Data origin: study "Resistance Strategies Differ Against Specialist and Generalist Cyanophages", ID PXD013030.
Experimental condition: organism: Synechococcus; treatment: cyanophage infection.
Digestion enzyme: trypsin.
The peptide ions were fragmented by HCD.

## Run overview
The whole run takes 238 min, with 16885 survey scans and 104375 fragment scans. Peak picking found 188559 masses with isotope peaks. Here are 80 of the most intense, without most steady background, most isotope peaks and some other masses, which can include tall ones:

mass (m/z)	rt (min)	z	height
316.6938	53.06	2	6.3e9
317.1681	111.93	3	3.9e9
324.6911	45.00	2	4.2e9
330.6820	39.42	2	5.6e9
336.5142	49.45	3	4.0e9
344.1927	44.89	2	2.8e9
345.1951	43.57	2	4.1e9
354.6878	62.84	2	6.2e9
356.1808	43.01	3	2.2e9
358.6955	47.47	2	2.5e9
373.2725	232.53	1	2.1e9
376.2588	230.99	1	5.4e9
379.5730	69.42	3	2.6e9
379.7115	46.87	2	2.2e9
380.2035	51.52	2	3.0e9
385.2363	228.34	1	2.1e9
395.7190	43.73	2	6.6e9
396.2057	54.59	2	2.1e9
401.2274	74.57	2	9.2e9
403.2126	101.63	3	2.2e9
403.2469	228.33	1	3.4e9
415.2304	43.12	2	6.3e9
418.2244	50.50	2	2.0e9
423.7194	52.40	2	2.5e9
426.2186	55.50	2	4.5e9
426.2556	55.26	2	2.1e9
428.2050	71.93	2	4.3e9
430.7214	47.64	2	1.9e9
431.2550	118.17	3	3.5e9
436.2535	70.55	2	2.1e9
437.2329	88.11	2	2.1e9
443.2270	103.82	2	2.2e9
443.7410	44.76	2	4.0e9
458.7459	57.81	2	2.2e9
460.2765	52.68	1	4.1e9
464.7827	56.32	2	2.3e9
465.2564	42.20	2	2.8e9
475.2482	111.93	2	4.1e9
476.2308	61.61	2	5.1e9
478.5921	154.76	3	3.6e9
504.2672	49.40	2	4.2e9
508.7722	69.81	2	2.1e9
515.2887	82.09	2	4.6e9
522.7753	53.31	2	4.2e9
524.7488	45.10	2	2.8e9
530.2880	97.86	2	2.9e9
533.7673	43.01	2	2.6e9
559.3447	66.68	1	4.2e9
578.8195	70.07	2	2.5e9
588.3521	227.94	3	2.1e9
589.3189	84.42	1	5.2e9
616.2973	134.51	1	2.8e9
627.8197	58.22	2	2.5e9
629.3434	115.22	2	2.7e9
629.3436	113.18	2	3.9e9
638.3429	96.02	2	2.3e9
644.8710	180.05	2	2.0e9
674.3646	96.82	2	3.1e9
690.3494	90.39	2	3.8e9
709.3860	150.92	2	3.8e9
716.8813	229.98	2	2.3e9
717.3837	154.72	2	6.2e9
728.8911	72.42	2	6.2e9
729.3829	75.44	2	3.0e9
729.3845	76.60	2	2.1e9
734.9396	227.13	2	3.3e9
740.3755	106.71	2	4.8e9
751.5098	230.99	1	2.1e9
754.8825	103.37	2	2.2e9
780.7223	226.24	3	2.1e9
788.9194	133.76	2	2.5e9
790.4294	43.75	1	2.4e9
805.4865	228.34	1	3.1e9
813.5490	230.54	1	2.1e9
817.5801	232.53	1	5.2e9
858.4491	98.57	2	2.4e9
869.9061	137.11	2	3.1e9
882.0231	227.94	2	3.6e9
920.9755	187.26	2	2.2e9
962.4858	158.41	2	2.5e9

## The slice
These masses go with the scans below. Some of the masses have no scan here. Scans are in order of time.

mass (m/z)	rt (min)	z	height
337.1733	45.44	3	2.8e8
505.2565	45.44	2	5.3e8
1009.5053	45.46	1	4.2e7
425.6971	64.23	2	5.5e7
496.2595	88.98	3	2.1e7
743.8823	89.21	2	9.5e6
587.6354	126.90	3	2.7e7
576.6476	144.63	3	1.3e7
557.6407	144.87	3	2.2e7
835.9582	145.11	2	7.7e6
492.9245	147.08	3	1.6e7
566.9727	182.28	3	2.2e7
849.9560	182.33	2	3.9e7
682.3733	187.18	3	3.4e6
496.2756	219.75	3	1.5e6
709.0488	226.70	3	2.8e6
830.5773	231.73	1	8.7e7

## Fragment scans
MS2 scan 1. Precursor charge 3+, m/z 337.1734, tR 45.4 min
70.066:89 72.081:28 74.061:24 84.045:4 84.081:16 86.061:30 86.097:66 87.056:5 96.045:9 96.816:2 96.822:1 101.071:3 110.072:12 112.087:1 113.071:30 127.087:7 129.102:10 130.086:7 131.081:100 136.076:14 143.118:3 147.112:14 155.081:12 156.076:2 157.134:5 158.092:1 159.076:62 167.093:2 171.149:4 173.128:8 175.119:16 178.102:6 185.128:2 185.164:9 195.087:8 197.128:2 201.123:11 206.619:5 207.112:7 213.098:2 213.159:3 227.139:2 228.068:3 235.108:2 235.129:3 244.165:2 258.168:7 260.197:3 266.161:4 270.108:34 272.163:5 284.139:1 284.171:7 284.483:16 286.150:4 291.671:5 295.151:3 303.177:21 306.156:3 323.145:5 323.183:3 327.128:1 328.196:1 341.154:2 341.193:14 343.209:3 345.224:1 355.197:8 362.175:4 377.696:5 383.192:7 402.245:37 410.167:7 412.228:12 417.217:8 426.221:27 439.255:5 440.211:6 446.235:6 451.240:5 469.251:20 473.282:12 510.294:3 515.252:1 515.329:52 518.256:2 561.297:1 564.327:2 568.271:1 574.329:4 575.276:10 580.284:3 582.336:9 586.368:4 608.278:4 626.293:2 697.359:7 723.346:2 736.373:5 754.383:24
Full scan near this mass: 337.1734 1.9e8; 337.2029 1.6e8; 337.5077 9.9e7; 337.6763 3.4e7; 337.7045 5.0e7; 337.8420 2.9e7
Candidates, best first:
1) GTPGDLGAGHK	very high, 99%
Peak labels:
a2+: 131.081
imm(P): 70.066
imm(L/I): 86.097
b2+: 159.076
PGD internal: 270.108
y9++: 426.221
y1++: 74.061
y8+: 754.383
y5+: 469.251
imm(K-NH3): 84.081
y9+++: 284.483
y3+: 341.193
y1+: 147.112
imm(H): 110.072
PG internal: 155.081
y4+: 412.228
y1-H2O+: 129.102
y6+: 582.336
GH internal: 195.087
y9-H2O++: 417.217
y1-NH3+: 130.086
b5-H2O+: 410.167
y2+: 284.171
PG-CO internal: 127.087
PGDL internal: 383.192
y7+: 697.359
PGDLG internal: 440.211
y4++: 206.619
GAGH internal: 323.145
y8-H2O+: 736.373
y8++: 377.696
y6++: 291.671
y2-H2O+: 266.161
y5++: 235.129
y3-H2O+: 323.183
GH-CO internal: 167.093

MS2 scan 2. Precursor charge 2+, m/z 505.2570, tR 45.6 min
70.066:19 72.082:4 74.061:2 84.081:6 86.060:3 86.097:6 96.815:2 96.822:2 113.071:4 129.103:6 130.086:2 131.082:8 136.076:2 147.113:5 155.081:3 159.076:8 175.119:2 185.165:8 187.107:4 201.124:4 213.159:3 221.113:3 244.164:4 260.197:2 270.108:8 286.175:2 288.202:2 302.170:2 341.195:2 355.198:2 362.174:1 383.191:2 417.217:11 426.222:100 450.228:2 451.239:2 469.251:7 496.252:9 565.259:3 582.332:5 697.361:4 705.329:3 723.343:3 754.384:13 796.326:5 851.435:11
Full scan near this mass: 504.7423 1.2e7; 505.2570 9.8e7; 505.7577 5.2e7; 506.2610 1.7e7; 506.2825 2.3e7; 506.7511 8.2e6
The same neutral mass as scan 1, in a different charge state and at about the same time. Shared peaks include scan 1's b2+, y1+, y3+, y5+, y6+, y7+, y8+ and y9++.
Candidates, best first:
1) GTPGDLGAGHK	very high, 99%
Peak labels:
y9++: 426.222
imm(P): 70.066
y8+: 754.384
y9+: 851.435
y9-H2O++: 417.217
p-H2O++: 496.252
a2+: 131.082
b2+: 159.076
PGD internal: 270.108
y5+: 469.251
imm(L/I): 86.097
imm(K-NH3): 84.081
y1-H2O+: 129.103
y1+: 147.113
y6+: 582.332
y7+: 697.361
PG internal: 155.081
PGDL internal: 383.191
imm(T): 74.061
y3+: 341.195
y1-NH3+: 130.086

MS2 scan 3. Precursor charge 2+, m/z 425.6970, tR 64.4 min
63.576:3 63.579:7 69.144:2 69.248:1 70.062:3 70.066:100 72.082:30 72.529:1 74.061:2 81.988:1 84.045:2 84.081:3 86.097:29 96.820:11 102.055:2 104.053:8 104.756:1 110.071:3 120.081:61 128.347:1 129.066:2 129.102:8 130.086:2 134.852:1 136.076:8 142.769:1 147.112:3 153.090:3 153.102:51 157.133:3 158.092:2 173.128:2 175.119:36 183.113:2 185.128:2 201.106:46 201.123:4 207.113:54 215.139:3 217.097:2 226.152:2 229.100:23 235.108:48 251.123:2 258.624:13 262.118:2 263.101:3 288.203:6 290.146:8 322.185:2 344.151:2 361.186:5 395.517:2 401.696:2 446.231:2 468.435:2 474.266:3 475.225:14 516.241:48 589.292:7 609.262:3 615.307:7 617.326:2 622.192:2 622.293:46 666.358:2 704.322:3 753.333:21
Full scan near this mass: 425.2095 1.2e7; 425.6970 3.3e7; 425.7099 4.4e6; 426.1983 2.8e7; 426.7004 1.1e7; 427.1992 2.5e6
Candidates, best first:
1) PMFNADR	very high, 99%
Peak labels:
imm(P): 70.066
imm(F): 120.081
a2+: 201.106
y5+: 622.293
y1+: 175.119
b2+: 229.100
y6+: 753.333
y4+: 475.225
y2+: 290.146
imm(M): 104.053
y3+: 361.186
y1-NH3+: 158.092
FN internal: 262.118

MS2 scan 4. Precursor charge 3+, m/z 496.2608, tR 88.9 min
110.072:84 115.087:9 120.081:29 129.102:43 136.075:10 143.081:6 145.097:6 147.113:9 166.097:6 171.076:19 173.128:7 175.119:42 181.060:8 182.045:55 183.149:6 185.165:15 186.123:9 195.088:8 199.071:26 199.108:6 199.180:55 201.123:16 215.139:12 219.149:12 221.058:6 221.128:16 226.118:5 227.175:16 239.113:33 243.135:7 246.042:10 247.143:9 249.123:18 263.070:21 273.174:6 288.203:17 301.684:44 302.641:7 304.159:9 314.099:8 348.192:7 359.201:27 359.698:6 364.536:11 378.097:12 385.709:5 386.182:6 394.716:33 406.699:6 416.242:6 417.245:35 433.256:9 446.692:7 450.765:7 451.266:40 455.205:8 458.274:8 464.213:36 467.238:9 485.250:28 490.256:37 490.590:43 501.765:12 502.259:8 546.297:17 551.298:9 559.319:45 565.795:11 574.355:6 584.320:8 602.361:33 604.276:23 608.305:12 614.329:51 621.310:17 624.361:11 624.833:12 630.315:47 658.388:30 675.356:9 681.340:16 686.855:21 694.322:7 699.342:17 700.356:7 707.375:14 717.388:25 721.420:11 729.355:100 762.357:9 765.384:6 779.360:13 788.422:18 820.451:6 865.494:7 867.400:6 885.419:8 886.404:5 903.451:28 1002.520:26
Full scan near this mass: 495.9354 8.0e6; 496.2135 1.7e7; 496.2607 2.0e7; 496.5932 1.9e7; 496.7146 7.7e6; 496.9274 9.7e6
Candidates, best first:
1) HTFVVDADGKLER	very high, 99%
Peak labels:
imm(H): 110.072
y5++: 301.684
p-H2O+++ isotope: 490.590
y1+: 175.119
p-H2O+++: 490.256
y3+: 417.245
y5+: 602.361
b2+: 239.113
y7++: 394.716
imm(F): 120.081
b4+: 485.250
y8+: 903.451
y6++: 359.201
y9+: 1002.520
y6+: 717.388
y7+: 788.422
b6+: 699.342
b6-H2O+: 681.340
y11++: 624.833
y9++: 501.765
y10++: 551.298
y2+: 304.159
b4-H2O+: 467.238
y12++: 675.356
b5+: 584.320
TFV internal: 348.192
y6-NH3+: 700.356
b3+: 386.182
y4++: 273.174
b8-H2O+: 867.400
y7-H2O++: 385.709
Likely co-fragmented peptide: DM[Oxidation]DYYLR (2+, m/z 496.21): b2+ 263.070, y2+ 288.203, b3+ 378.097, y3+ 451.266, y4+ 614.329, y5+ 729.355

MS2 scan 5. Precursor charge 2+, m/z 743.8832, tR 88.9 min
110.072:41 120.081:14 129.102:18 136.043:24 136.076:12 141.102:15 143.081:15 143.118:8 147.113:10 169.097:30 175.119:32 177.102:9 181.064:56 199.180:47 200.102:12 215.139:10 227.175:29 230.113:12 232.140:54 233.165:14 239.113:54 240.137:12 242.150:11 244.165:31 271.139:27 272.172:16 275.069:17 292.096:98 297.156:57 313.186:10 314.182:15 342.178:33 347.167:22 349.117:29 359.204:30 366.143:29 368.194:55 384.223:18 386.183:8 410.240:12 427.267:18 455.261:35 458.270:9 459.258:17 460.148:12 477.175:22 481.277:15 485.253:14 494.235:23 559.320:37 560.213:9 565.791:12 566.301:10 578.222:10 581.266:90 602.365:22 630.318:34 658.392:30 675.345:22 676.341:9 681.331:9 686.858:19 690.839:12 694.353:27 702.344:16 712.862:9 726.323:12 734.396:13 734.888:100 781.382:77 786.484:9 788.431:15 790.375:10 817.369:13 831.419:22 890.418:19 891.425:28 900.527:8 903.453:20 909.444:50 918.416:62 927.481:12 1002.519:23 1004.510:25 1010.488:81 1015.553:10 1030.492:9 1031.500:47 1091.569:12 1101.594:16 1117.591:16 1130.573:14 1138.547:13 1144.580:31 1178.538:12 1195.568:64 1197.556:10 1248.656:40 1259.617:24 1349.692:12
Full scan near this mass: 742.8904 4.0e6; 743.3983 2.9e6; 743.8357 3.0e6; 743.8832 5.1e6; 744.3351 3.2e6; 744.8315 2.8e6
Same neutral mass as scan 4, at another charge and at about the same time. The peaks in common include that scan's b4+, y1+, y5+, y6++, y7+, y8+, y9+ and y12++.
Candidates, best first:
1) HTFVVDADGKLER	very high, 99%
Peak labels:
p-H2O++: 734.888
b2+: 239.113
imm(H): 110.072
y11+: 1248.656
y1+: 175.119
y6++: 359.204
y9+: 1002.519
y12++: 675.345
y5+: 602.365
y8+: 903.453
y10+: 1101.594
y7+: 788.431
b4+: 485.253
imm(F): 120.081
y12+: 1349.692
b5-H2O+: 566.301
b6-H2O+: 681.331
b3+: 386.183

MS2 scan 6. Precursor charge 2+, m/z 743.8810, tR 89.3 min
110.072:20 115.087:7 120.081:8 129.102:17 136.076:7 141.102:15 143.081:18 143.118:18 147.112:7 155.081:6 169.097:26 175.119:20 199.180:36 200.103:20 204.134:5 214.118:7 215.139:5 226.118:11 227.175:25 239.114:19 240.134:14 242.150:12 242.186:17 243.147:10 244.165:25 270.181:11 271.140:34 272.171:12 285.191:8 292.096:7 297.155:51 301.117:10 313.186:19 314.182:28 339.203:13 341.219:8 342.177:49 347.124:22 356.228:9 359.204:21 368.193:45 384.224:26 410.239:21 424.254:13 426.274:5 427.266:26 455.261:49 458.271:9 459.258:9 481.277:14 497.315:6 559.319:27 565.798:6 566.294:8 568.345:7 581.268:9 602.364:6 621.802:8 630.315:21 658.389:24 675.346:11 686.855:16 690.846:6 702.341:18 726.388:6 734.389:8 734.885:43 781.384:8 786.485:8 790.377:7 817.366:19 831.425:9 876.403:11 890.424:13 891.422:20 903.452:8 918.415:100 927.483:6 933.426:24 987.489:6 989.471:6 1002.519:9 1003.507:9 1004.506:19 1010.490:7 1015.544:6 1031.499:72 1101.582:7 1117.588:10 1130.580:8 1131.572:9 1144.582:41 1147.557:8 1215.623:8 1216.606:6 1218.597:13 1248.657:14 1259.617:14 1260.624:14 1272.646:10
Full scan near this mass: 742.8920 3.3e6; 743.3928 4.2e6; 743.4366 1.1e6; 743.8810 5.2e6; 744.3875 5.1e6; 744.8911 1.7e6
The same precursor as scan 5 and at about the same time. Shared peaks include scan 5's b2+, y1+, y5+, y8+, y9+, y10+ and y11+.
Candidates, best first:
1) HTFVVDADGKLER	high, 90%
Peak labels:
p-H2O++: 734.885
imm(H): 110.072
y1+: 175.119
b2+: 239.114
y11+: 1248.657
y9+: 1002.519
y8+: 903.452
imm(F): 120.081
y10+: 1101.582
y5+: 602.364

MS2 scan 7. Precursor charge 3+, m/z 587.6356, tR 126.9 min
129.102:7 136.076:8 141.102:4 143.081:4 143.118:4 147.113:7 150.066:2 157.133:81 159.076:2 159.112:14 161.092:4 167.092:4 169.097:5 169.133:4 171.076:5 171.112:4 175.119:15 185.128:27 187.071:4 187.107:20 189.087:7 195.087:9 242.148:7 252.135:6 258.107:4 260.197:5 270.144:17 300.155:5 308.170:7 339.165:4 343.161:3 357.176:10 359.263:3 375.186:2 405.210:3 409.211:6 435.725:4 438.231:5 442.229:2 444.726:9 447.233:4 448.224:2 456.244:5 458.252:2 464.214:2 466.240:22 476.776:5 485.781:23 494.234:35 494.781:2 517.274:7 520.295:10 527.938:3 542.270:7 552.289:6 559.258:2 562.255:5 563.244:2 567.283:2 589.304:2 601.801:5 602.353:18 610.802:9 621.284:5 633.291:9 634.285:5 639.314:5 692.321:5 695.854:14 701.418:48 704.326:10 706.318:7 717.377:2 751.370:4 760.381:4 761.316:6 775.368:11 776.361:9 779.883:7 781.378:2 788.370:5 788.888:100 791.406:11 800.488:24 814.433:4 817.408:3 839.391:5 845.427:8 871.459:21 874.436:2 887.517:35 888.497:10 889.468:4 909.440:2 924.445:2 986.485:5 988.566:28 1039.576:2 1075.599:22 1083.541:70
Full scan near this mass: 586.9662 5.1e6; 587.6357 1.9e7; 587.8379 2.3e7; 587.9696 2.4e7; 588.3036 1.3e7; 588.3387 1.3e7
Candidates, best first: none found

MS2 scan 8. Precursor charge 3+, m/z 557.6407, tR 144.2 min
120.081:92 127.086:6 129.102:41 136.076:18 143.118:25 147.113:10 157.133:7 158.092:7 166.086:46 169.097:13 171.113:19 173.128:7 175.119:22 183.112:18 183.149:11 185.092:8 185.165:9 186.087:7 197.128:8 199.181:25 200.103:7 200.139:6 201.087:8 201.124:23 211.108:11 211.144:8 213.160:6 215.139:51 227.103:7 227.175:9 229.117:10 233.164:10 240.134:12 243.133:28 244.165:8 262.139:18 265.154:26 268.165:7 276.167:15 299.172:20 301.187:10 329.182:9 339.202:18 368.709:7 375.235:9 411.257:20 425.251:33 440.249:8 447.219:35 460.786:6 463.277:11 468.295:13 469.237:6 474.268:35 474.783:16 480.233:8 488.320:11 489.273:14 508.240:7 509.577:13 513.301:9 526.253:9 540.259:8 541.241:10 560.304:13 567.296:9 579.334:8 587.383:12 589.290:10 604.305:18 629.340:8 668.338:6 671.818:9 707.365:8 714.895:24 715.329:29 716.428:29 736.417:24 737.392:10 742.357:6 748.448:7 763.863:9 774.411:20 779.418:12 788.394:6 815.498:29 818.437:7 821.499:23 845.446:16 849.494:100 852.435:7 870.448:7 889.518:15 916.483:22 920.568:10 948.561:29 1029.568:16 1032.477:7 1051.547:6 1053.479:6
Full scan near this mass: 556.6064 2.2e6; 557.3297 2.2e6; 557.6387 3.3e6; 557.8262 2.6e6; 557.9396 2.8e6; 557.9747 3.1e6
Candidates, best first:
1) LEAAEKLAAGLDNVTR	very high, 99%
Peak labels:
a2+: 215.139
b2+: 243.133
y14++: 714.895
y1+: 175.119
y9+: 916.483
y7+: 774.411
y5+: 604.305
y8+: 845.446
y10+: 1029.568
y2+: 276.167
y4+: 489.273
y15++: 779.418
y3+: 375.235
b9-H2O++: 440.249
y11++: 579.334
y1-NH3+: 158.092

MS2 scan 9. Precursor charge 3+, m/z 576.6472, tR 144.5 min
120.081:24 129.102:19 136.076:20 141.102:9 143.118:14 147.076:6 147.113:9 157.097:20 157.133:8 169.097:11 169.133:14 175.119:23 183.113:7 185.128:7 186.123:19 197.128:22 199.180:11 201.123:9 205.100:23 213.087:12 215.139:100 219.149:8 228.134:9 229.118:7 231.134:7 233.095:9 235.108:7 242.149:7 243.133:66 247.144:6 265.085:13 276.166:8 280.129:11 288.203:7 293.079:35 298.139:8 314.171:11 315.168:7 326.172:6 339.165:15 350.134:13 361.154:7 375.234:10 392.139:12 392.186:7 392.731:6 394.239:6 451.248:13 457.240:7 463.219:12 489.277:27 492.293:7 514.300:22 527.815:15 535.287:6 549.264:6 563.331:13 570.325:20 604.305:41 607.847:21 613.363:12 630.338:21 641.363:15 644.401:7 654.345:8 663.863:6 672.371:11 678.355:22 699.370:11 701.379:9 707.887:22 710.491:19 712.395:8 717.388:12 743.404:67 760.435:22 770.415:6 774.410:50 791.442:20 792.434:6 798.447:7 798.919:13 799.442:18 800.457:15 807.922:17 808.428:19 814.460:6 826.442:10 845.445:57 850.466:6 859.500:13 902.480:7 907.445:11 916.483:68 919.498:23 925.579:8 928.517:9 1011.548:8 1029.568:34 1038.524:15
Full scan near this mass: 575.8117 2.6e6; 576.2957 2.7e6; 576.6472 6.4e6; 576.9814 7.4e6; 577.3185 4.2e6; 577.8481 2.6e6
Against scan 8, this peptide measures about 57.02 Da heavier. The peaks in common include that scan's y2+, y3+, y4+, y5+, y7+, y8+, y9+ and y10+. Moved by the same mass, divided by the ion's charge: scan 8's y11++ to 607.847, y14++ to 743.404, y15++ to 807.922.
Candidates, best first:
1) LEAAEK[Carbamidomethyl]LAAGLDNVTR	high, 85%
2) none of these	very low, 15%
Peak labels:
a2+: 215.139
y9+: 916.483
y14++: 743.404
b2+: 243.133
y8+: 845.445
y7+: 774.410
y5+: 604.305
y10+: 1029.568
y4+: 489.277
y1+: 175.119
y13++: 707.887
y11++: 607.847
y15++ isotope: 808.428
y15++: 807.922
y15-H2O++: 798.919
y6+: 717.388
b6+: 699.370
b3+: 314.171
y12++: 672.371
y3+: 375.234
VT internal: 201.123
LA-CO internal: 157.133
y2+: 276.166
b10+: 1011.548
EK[Carbamidomethyl] internal: 315.168
LD internal: 229.118
AGL internal: 242.149
AAEK[Carbamidomethyl] internal: 457.240
VT-H2O internal: 183.113
LA internal: 185.128

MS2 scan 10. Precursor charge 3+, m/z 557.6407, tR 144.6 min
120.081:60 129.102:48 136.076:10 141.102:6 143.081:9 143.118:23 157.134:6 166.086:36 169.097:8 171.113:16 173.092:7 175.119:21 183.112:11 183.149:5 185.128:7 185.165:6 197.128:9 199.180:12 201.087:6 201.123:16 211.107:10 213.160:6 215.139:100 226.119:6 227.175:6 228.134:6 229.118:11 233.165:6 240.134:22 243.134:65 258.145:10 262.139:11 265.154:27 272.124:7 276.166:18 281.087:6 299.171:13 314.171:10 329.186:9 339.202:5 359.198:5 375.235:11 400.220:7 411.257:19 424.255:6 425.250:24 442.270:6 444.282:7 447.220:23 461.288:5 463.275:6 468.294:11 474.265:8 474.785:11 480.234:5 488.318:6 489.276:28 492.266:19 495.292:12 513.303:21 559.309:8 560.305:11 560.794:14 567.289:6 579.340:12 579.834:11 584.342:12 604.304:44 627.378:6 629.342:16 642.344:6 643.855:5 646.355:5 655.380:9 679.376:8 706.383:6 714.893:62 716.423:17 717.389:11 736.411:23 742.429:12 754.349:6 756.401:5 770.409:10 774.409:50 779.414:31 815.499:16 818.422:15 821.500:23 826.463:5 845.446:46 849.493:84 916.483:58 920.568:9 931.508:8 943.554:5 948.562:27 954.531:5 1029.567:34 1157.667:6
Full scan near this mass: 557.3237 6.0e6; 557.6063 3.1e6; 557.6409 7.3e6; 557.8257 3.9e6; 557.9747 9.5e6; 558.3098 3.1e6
Same precursor as scan 8 and at about the same time. The peaks in common include that scan's y5+, y7+, y8+, y9+, y10+, y11++, y14++ and y15++.
Candidates, best first:
1) LEAAEKLAAGLDNVTR	very high, 99%
Peak labels:
a2+: 215.139
b2+: 243.134
y14++: 714.893
y9+: 916.483
y7+: 774.409
y8+: 845.446
y5+: 604.304
y10+: 1029.567
y15++: 779.414
y4+: 489.276
y1+: 175.119
y2+: 276.166
y11++: 579.340
y6+: 717.389
y3+: 375.235
y15-H2O++: 770.409
b3+: 314.171
y13++: 679.376
AAEK internal: 400.220
EAA internal: 272.124
b6+: 642.344
y14-NH3++: 706.383
y11+: 1157.667
b8+: 826.463
y6++: 359.198
b10+: 954.531
y7-H2O+: 756.401
y12++: 643.855

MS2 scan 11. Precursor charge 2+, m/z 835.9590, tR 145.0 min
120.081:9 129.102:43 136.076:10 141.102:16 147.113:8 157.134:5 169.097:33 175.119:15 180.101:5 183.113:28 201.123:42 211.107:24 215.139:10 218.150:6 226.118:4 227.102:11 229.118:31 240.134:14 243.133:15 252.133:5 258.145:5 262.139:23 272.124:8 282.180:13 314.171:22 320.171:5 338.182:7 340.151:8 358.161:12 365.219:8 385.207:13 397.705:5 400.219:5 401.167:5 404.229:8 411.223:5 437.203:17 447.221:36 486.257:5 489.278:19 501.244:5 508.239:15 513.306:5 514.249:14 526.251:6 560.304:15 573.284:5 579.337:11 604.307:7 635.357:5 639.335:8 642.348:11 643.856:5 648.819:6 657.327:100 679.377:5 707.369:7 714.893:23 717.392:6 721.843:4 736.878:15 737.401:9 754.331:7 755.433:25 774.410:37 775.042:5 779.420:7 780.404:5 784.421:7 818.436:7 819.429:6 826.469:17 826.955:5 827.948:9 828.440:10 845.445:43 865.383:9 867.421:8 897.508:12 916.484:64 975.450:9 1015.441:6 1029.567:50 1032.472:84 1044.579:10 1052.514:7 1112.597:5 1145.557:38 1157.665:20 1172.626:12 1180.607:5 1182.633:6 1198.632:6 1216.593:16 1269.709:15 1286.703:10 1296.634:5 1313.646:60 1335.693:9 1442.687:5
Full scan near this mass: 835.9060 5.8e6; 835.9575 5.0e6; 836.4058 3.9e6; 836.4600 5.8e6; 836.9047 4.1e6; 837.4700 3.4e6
The same neutral mass as scan 8, at another charge. Shared peaks include that scan's y5+, y7+, y8+, y9+, y10+, y11++, y14++ and y15++.
Candidates, best first:
1) LEAAEKLAAGLDNVTR	very high, 99%
Peak labels:
y9+: 916.484
y10+: 1029.567
y8+: 845.445
y7+: 774.410
b7+: 755.433
y14++: 714.893
b3+: 314.171
y11+: 1157.665
y4+: 489.278
b8+: 826.469
y1+: 175.119
b2+: 243.133
b5+: 514.249
b4+: 385.207
b9+: 897.508
b6+: 642.348
y11++: 579.337
a2+: 215.139
y12+: 1286.703
EAA internal: 272.124
y15++: 779.420
y5+: 604.307
b12+: 1182.633
y6+: 717.392
y13++: 679.377
a5+: 486.257
p-H2O++: 826.955
EAAE internal: 401.167
AAEK internal: 400.219
y12++: 643.856

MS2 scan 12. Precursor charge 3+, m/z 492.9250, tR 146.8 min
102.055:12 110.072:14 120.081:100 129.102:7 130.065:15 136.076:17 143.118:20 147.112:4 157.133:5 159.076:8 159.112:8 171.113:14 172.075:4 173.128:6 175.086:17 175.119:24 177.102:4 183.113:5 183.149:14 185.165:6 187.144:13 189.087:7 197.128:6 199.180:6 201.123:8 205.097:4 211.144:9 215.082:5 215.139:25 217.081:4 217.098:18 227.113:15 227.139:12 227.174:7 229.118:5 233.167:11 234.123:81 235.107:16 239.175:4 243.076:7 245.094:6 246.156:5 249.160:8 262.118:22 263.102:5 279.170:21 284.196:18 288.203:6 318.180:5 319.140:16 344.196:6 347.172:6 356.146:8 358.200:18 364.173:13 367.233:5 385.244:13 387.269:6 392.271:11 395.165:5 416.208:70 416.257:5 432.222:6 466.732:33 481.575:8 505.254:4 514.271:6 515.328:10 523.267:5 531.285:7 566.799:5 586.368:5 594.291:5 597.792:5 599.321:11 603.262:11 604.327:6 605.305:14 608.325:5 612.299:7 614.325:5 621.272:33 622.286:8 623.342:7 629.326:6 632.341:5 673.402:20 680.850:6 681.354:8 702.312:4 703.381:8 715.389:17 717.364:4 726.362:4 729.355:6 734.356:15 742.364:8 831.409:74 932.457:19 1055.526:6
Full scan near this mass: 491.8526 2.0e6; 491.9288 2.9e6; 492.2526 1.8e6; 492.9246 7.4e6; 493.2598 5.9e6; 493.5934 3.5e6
Candidates, best first:
1) NFGLLTPIEQHHA	very high, 99%
Peak labels:
imm(F): 120.081
a2+: 234.123
y7+: 831.409
y7++: 416.208
y5+: 621.272
y8++: 466.732
LT internal: 215.139
b2+: 262.118
GL-CO internal: 143.118
y8+: 932.457
GLL internal: 284.196
b3+: 319.140
y2+: 227.113
y6+: 734.356
PI-CO internal: 183.149
PIEQH internal: 605.305
GL internal: 171.113
imm(H): 110.072
GLLT internal: 385.244
y3+: 364.173
LT-CO internal: 187.144
imm(E): 102.055
y11-H2O++: 599.321
y5-H2O+: 603.262
PI internal: 211.144
PIEQHH internal: 742.364
LL internal: 227.174
LL-CO internal: 199.180
b4+: 432.222
b6-NH3+: 629.326
y9-H2O++: 514.271
LT-H2O internal: 197.128
b2-NH3+: 245.094
y11++: 608.325
FGL internal: 318.180
EQH internal: 395.165
FG internal: 205.097
FG-CO internal: 177.102

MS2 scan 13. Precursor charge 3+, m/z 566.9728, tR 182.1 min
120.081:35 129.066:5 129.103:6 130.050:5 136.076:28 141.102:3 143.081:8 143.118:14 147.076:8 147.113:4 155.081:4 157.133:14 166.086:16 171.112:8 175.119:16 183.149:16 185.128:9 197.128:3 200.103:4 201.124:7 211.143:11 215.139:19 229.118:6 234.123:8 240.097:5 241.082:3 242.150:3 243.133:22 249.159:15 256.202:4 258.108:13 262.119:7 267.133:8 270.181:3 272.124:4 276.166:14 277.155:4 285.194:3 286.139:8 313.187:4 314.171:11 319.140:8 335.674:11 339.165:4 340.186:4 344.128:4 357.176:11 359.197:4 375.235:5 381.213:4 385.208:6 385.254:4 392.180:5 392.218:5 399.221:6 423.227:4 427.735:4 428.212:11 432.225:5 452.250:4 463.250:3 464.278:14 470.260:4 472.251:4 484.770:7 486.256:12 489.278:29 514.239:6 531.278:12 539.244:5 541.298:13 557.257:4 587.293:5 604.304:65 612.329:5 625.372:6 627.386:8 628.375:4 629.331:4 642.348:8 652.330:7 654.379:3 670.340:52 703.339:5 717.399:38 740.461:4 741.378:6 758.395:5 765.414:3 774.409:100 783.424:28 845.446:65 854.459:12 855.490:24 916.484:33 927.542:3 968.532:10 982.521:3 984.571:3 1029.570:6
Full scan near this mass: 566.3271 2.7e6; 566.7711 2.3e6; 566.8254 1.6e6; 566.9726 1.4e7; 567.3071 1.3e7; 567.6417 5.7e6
Against scan 11, this peptide measures about 27.99 Da heavier. Shared peaks include scan 11's b4+, y1+, y4+, y5+, y7+, y8+, y9+ and y10+. Moved by the same mass: that scan's b6+ to 670.340, b7+ to 783.424, b8+ to 854.459.
Candidates, best first:
1) LEAAEK[Formyl]LAAGLDNVTR	high, 90%
Peak labels:
y7+: 774.409
y5+: 604.304
y8+: 845.446
b6+: 670.340
y9+: 916.484
y4+: 489.278
b7+: 783.424
b2+: 243.133
a2+: 215.139
y1+: 175.119
GL-CO internal: 143.118
y2+: 276.166
LA-CO internal: 157.133
b8+: 854.459
AAEK[Formyl] internal: 428.212
b3+: 314.171
AEK[Formyl] internal: 357.176
b6++: 335.674
LA internal: 185.128
AA internal: 143.081
a6+: 642.348
EK[Formyl] internal: 286.139
GL internal: 171.112
b6-H2O+: 652.330
VT internal: 201.124
y10+: 1029.570
EK[Formyl]L internal: 399.221
LD internal: 229.118
b4+: 385.208
y3+: 375.235
AG internal: 129.066
b7++: 392.218
b8++: 427.735
AEK[Formyl]L internal: 470.260
AAG internal: 200.103
LAAG internal: 313.187
y4-NH3+: 472.251
AEK[Formyl]-H2O internal: 339.165
EAA internal: 272.124
y8++: 423.227
EK[Formyl]L-H2O internal: 381.213
y6++: 359.197
b7-H2O+: 765.414
K[Formyl]L internal: 270.181
AGL internal: 242.150
b10+: 982.521
b9++: 463.250

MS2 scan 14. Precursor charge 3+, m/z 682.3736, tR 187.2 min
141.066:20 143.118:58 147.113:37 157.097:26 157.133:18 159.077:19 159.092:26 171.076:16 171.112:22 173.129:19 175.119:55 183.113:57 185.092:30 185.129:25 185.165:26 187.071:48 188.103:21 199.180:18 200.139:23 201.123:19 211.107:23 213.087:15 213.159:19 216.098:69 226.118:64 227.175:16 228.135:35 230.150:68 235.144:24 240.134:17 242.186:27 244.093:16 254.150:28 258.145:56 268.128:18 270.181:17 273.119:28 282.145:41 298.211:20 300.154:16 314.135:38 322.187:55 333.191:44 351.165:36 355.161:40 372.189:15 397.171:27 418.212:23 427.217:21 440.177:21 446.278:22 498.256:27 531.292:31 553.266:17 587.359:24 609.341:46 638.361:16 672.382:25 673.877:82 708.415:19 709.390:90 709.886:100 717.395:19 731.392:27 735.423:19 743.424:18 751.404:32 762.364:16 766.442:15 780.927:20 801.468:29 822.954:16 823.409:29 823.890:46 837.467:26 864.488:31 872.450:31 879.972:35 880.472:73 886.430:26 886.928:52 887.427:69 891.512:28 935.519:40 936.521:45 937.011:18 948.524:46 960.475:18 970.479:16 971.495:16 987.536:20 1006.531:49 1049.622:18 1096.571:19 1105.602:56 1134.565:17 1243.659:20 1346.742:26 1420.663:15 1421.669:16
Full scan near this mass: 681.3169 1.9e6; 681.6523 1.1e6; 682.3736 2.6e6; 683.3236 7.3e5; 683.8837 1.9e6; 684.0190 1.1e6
Candidates, best first:
1) NTGVLVDPSTLFDVQVK[Carbamidomethyl]R	moderate, 70%
2) none of these	very low, 30%
Peak labels:
y11++: 673.877
b2+: 216.098
y1+: 175.119
y7+: 948.524
b4-NH3+: 355.161
y6+: 801.468
b3+: 273.119
y12++: 731.392
y11+: 1346.742
y14++: 837.467
y4+: 587.359
a2+: 188.103
y13++: 780.927
b4+: 372.189

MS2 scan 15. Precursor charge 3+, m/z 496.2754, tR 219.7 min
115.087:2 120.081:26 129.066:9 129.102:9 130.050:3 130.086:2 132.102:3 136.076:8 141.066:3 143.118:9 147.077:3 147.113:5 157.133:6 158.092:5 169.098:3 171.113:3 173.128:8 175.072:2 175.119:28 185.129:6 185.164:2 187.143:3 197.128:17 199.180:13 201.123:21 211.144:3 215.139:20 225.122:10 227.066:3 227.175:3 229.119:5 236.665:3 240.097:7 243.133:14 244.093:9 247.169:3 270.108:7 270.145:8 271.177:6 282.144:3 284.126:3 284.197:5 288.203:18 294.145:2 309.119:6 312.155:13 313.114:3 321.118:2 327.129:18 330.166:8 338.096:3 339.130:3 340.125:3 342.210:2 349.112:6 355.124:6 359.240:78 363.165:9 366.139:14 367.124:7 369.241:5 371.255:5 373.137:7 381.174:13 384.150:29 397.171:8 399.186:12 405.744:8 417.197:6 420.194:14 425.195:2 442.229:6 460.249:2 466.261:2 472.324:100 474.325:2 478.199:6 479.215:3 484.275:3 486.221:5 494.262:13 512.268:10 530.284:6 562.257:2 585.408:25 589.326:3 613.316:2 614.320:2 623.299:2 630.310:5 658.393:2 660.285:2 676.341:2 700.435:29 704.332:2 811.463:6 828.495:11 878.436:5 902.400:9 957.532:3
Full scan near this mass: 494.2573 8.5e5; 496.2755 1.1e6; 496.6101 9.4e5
Candidates, best first:
1) ELSSLEQDLLALR	very high, 99%
Peak labels:
y4+: 472.324
y3+: 359.240
y6+: 700.435
y1+: 175.119
y5+: 585.408
LS internal: 201.123
a2+: 215.139
y2+: 288.203
b2+: 243.133
LL-CO internal: 199.180
b3-H2O+: 312.155
b4-H2O+: 399.186
y7+: 828.495
b2-H2O+: 225.122
b5-H2O+: 512.268
QD internal: 244.093
LS-CO internal: 173.128
y7-H2O++: 405.744
b3+: 330.166
EQD internal: 373.137
LA internal: 185.129
EQD-H2O internal: 355.124
y7-NH3+: 811.463
LA-CO internal: 157.133
b4+: 417.197
y2-NH3+: 271.177
b5+: 530.284
y1-NH3+: 158.092
DL internal: 229.119
LEQD internal: 486.221
LL internal: 227.175
SS-CO internal: 147.077
y4++: 236.665
y8+: 957.532
SS internal: 175.072
y3-NH3+: 342.210

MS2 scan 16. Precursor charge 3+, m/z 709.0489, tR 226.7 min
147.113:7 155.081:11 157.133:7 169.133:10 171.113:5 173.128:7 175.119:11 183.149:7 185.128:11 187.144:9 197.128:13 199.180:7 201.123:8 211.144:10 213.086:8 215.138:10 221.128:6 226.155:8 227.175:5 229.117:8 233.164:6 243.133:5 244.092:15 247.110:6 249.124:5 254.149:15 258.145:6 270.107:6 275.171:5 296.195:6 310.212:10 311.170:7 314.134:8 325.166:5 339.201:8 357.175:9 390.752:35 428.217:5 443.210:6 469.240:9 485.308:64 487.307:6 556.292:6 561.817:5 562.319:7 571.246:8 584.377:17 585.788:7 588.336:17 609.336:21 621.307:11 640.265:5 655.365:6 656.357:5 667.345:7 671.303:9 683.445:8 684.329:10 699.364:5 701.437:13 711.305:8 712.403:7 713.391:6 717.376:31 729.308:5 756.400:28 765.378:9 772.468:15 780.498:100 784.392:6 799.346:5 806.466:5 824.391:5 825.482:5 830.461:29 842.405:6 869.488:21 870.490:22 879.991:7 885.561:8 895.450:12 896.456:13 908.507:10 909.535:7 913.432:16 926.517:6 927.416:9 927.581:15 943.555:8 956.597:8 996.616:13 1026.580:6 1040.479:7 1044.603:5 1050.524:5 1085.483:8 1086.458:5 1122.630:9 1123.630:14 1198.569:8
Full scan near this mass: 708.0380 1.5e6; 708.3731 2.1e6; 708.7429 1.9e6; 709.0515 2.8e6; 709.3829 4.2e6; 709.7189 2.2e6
Candidates, best first:
1) SAPDTWAIDQLFPVVPIQK	very high, 99%
Peak labels:
y7+: 780.498
y4+: 485.308
y7++: 390.752
y15-NH3++: 869.488
y5+: 584.377
VPI internal: 310.212
IDQ internal: 357.175
b10+: 1085.483
b7-H2O+: 711.305
y6+: 683.445
b11+: 1198.569
PDTWA internal: 571.246
PIQ internal: 339.201
PDT internal: 314.134
y1+: 147.113
b8+: 842.405
y2-NH3+: 258.145
PVV internal: 296.195
b6-H2O+: 640.265
b8-H2O+: 824.391
AIDQ internal: 428.217
y2+: 275.171
y17+++: 656.357

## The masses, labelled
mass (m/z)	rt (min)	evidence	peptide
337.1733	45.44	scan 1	GTPGDLGAGHK
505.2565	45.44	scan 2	GTPGDLGAGHK
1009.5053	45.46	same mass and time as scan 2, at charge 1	GTPGDLGAGHK
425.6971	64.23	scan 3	PMFNADR
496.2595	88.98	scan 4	HTFVVDADGKLER
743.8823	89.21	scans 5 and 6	HTFVVDADGKLER
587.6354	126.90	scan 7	unknown
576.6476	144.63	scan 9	LEAAEK[Carbamidomethyl]LAAGLDNVTR
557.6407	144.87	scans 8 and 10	LEAAEKLAAGLDNVTR
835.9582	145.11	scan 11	LEAAEKLAAGLDNVTR
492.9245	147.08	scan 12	NFGLLTPIEQHHA
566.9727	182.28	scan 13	LEAAEK[Formyl]LAAGLDNVTR
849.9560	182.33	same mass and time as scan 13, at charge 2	LEAAEK[Formyl]LAAGLDNVTR
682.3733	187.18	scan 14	NTGVLVDPSTLFDVQVK[Carbamidomethyl]R (uncertain)
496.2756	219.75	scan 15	ELSSLEQDLLALR
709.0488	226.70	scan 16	SAPDTWAIDQLFPVVPIQK
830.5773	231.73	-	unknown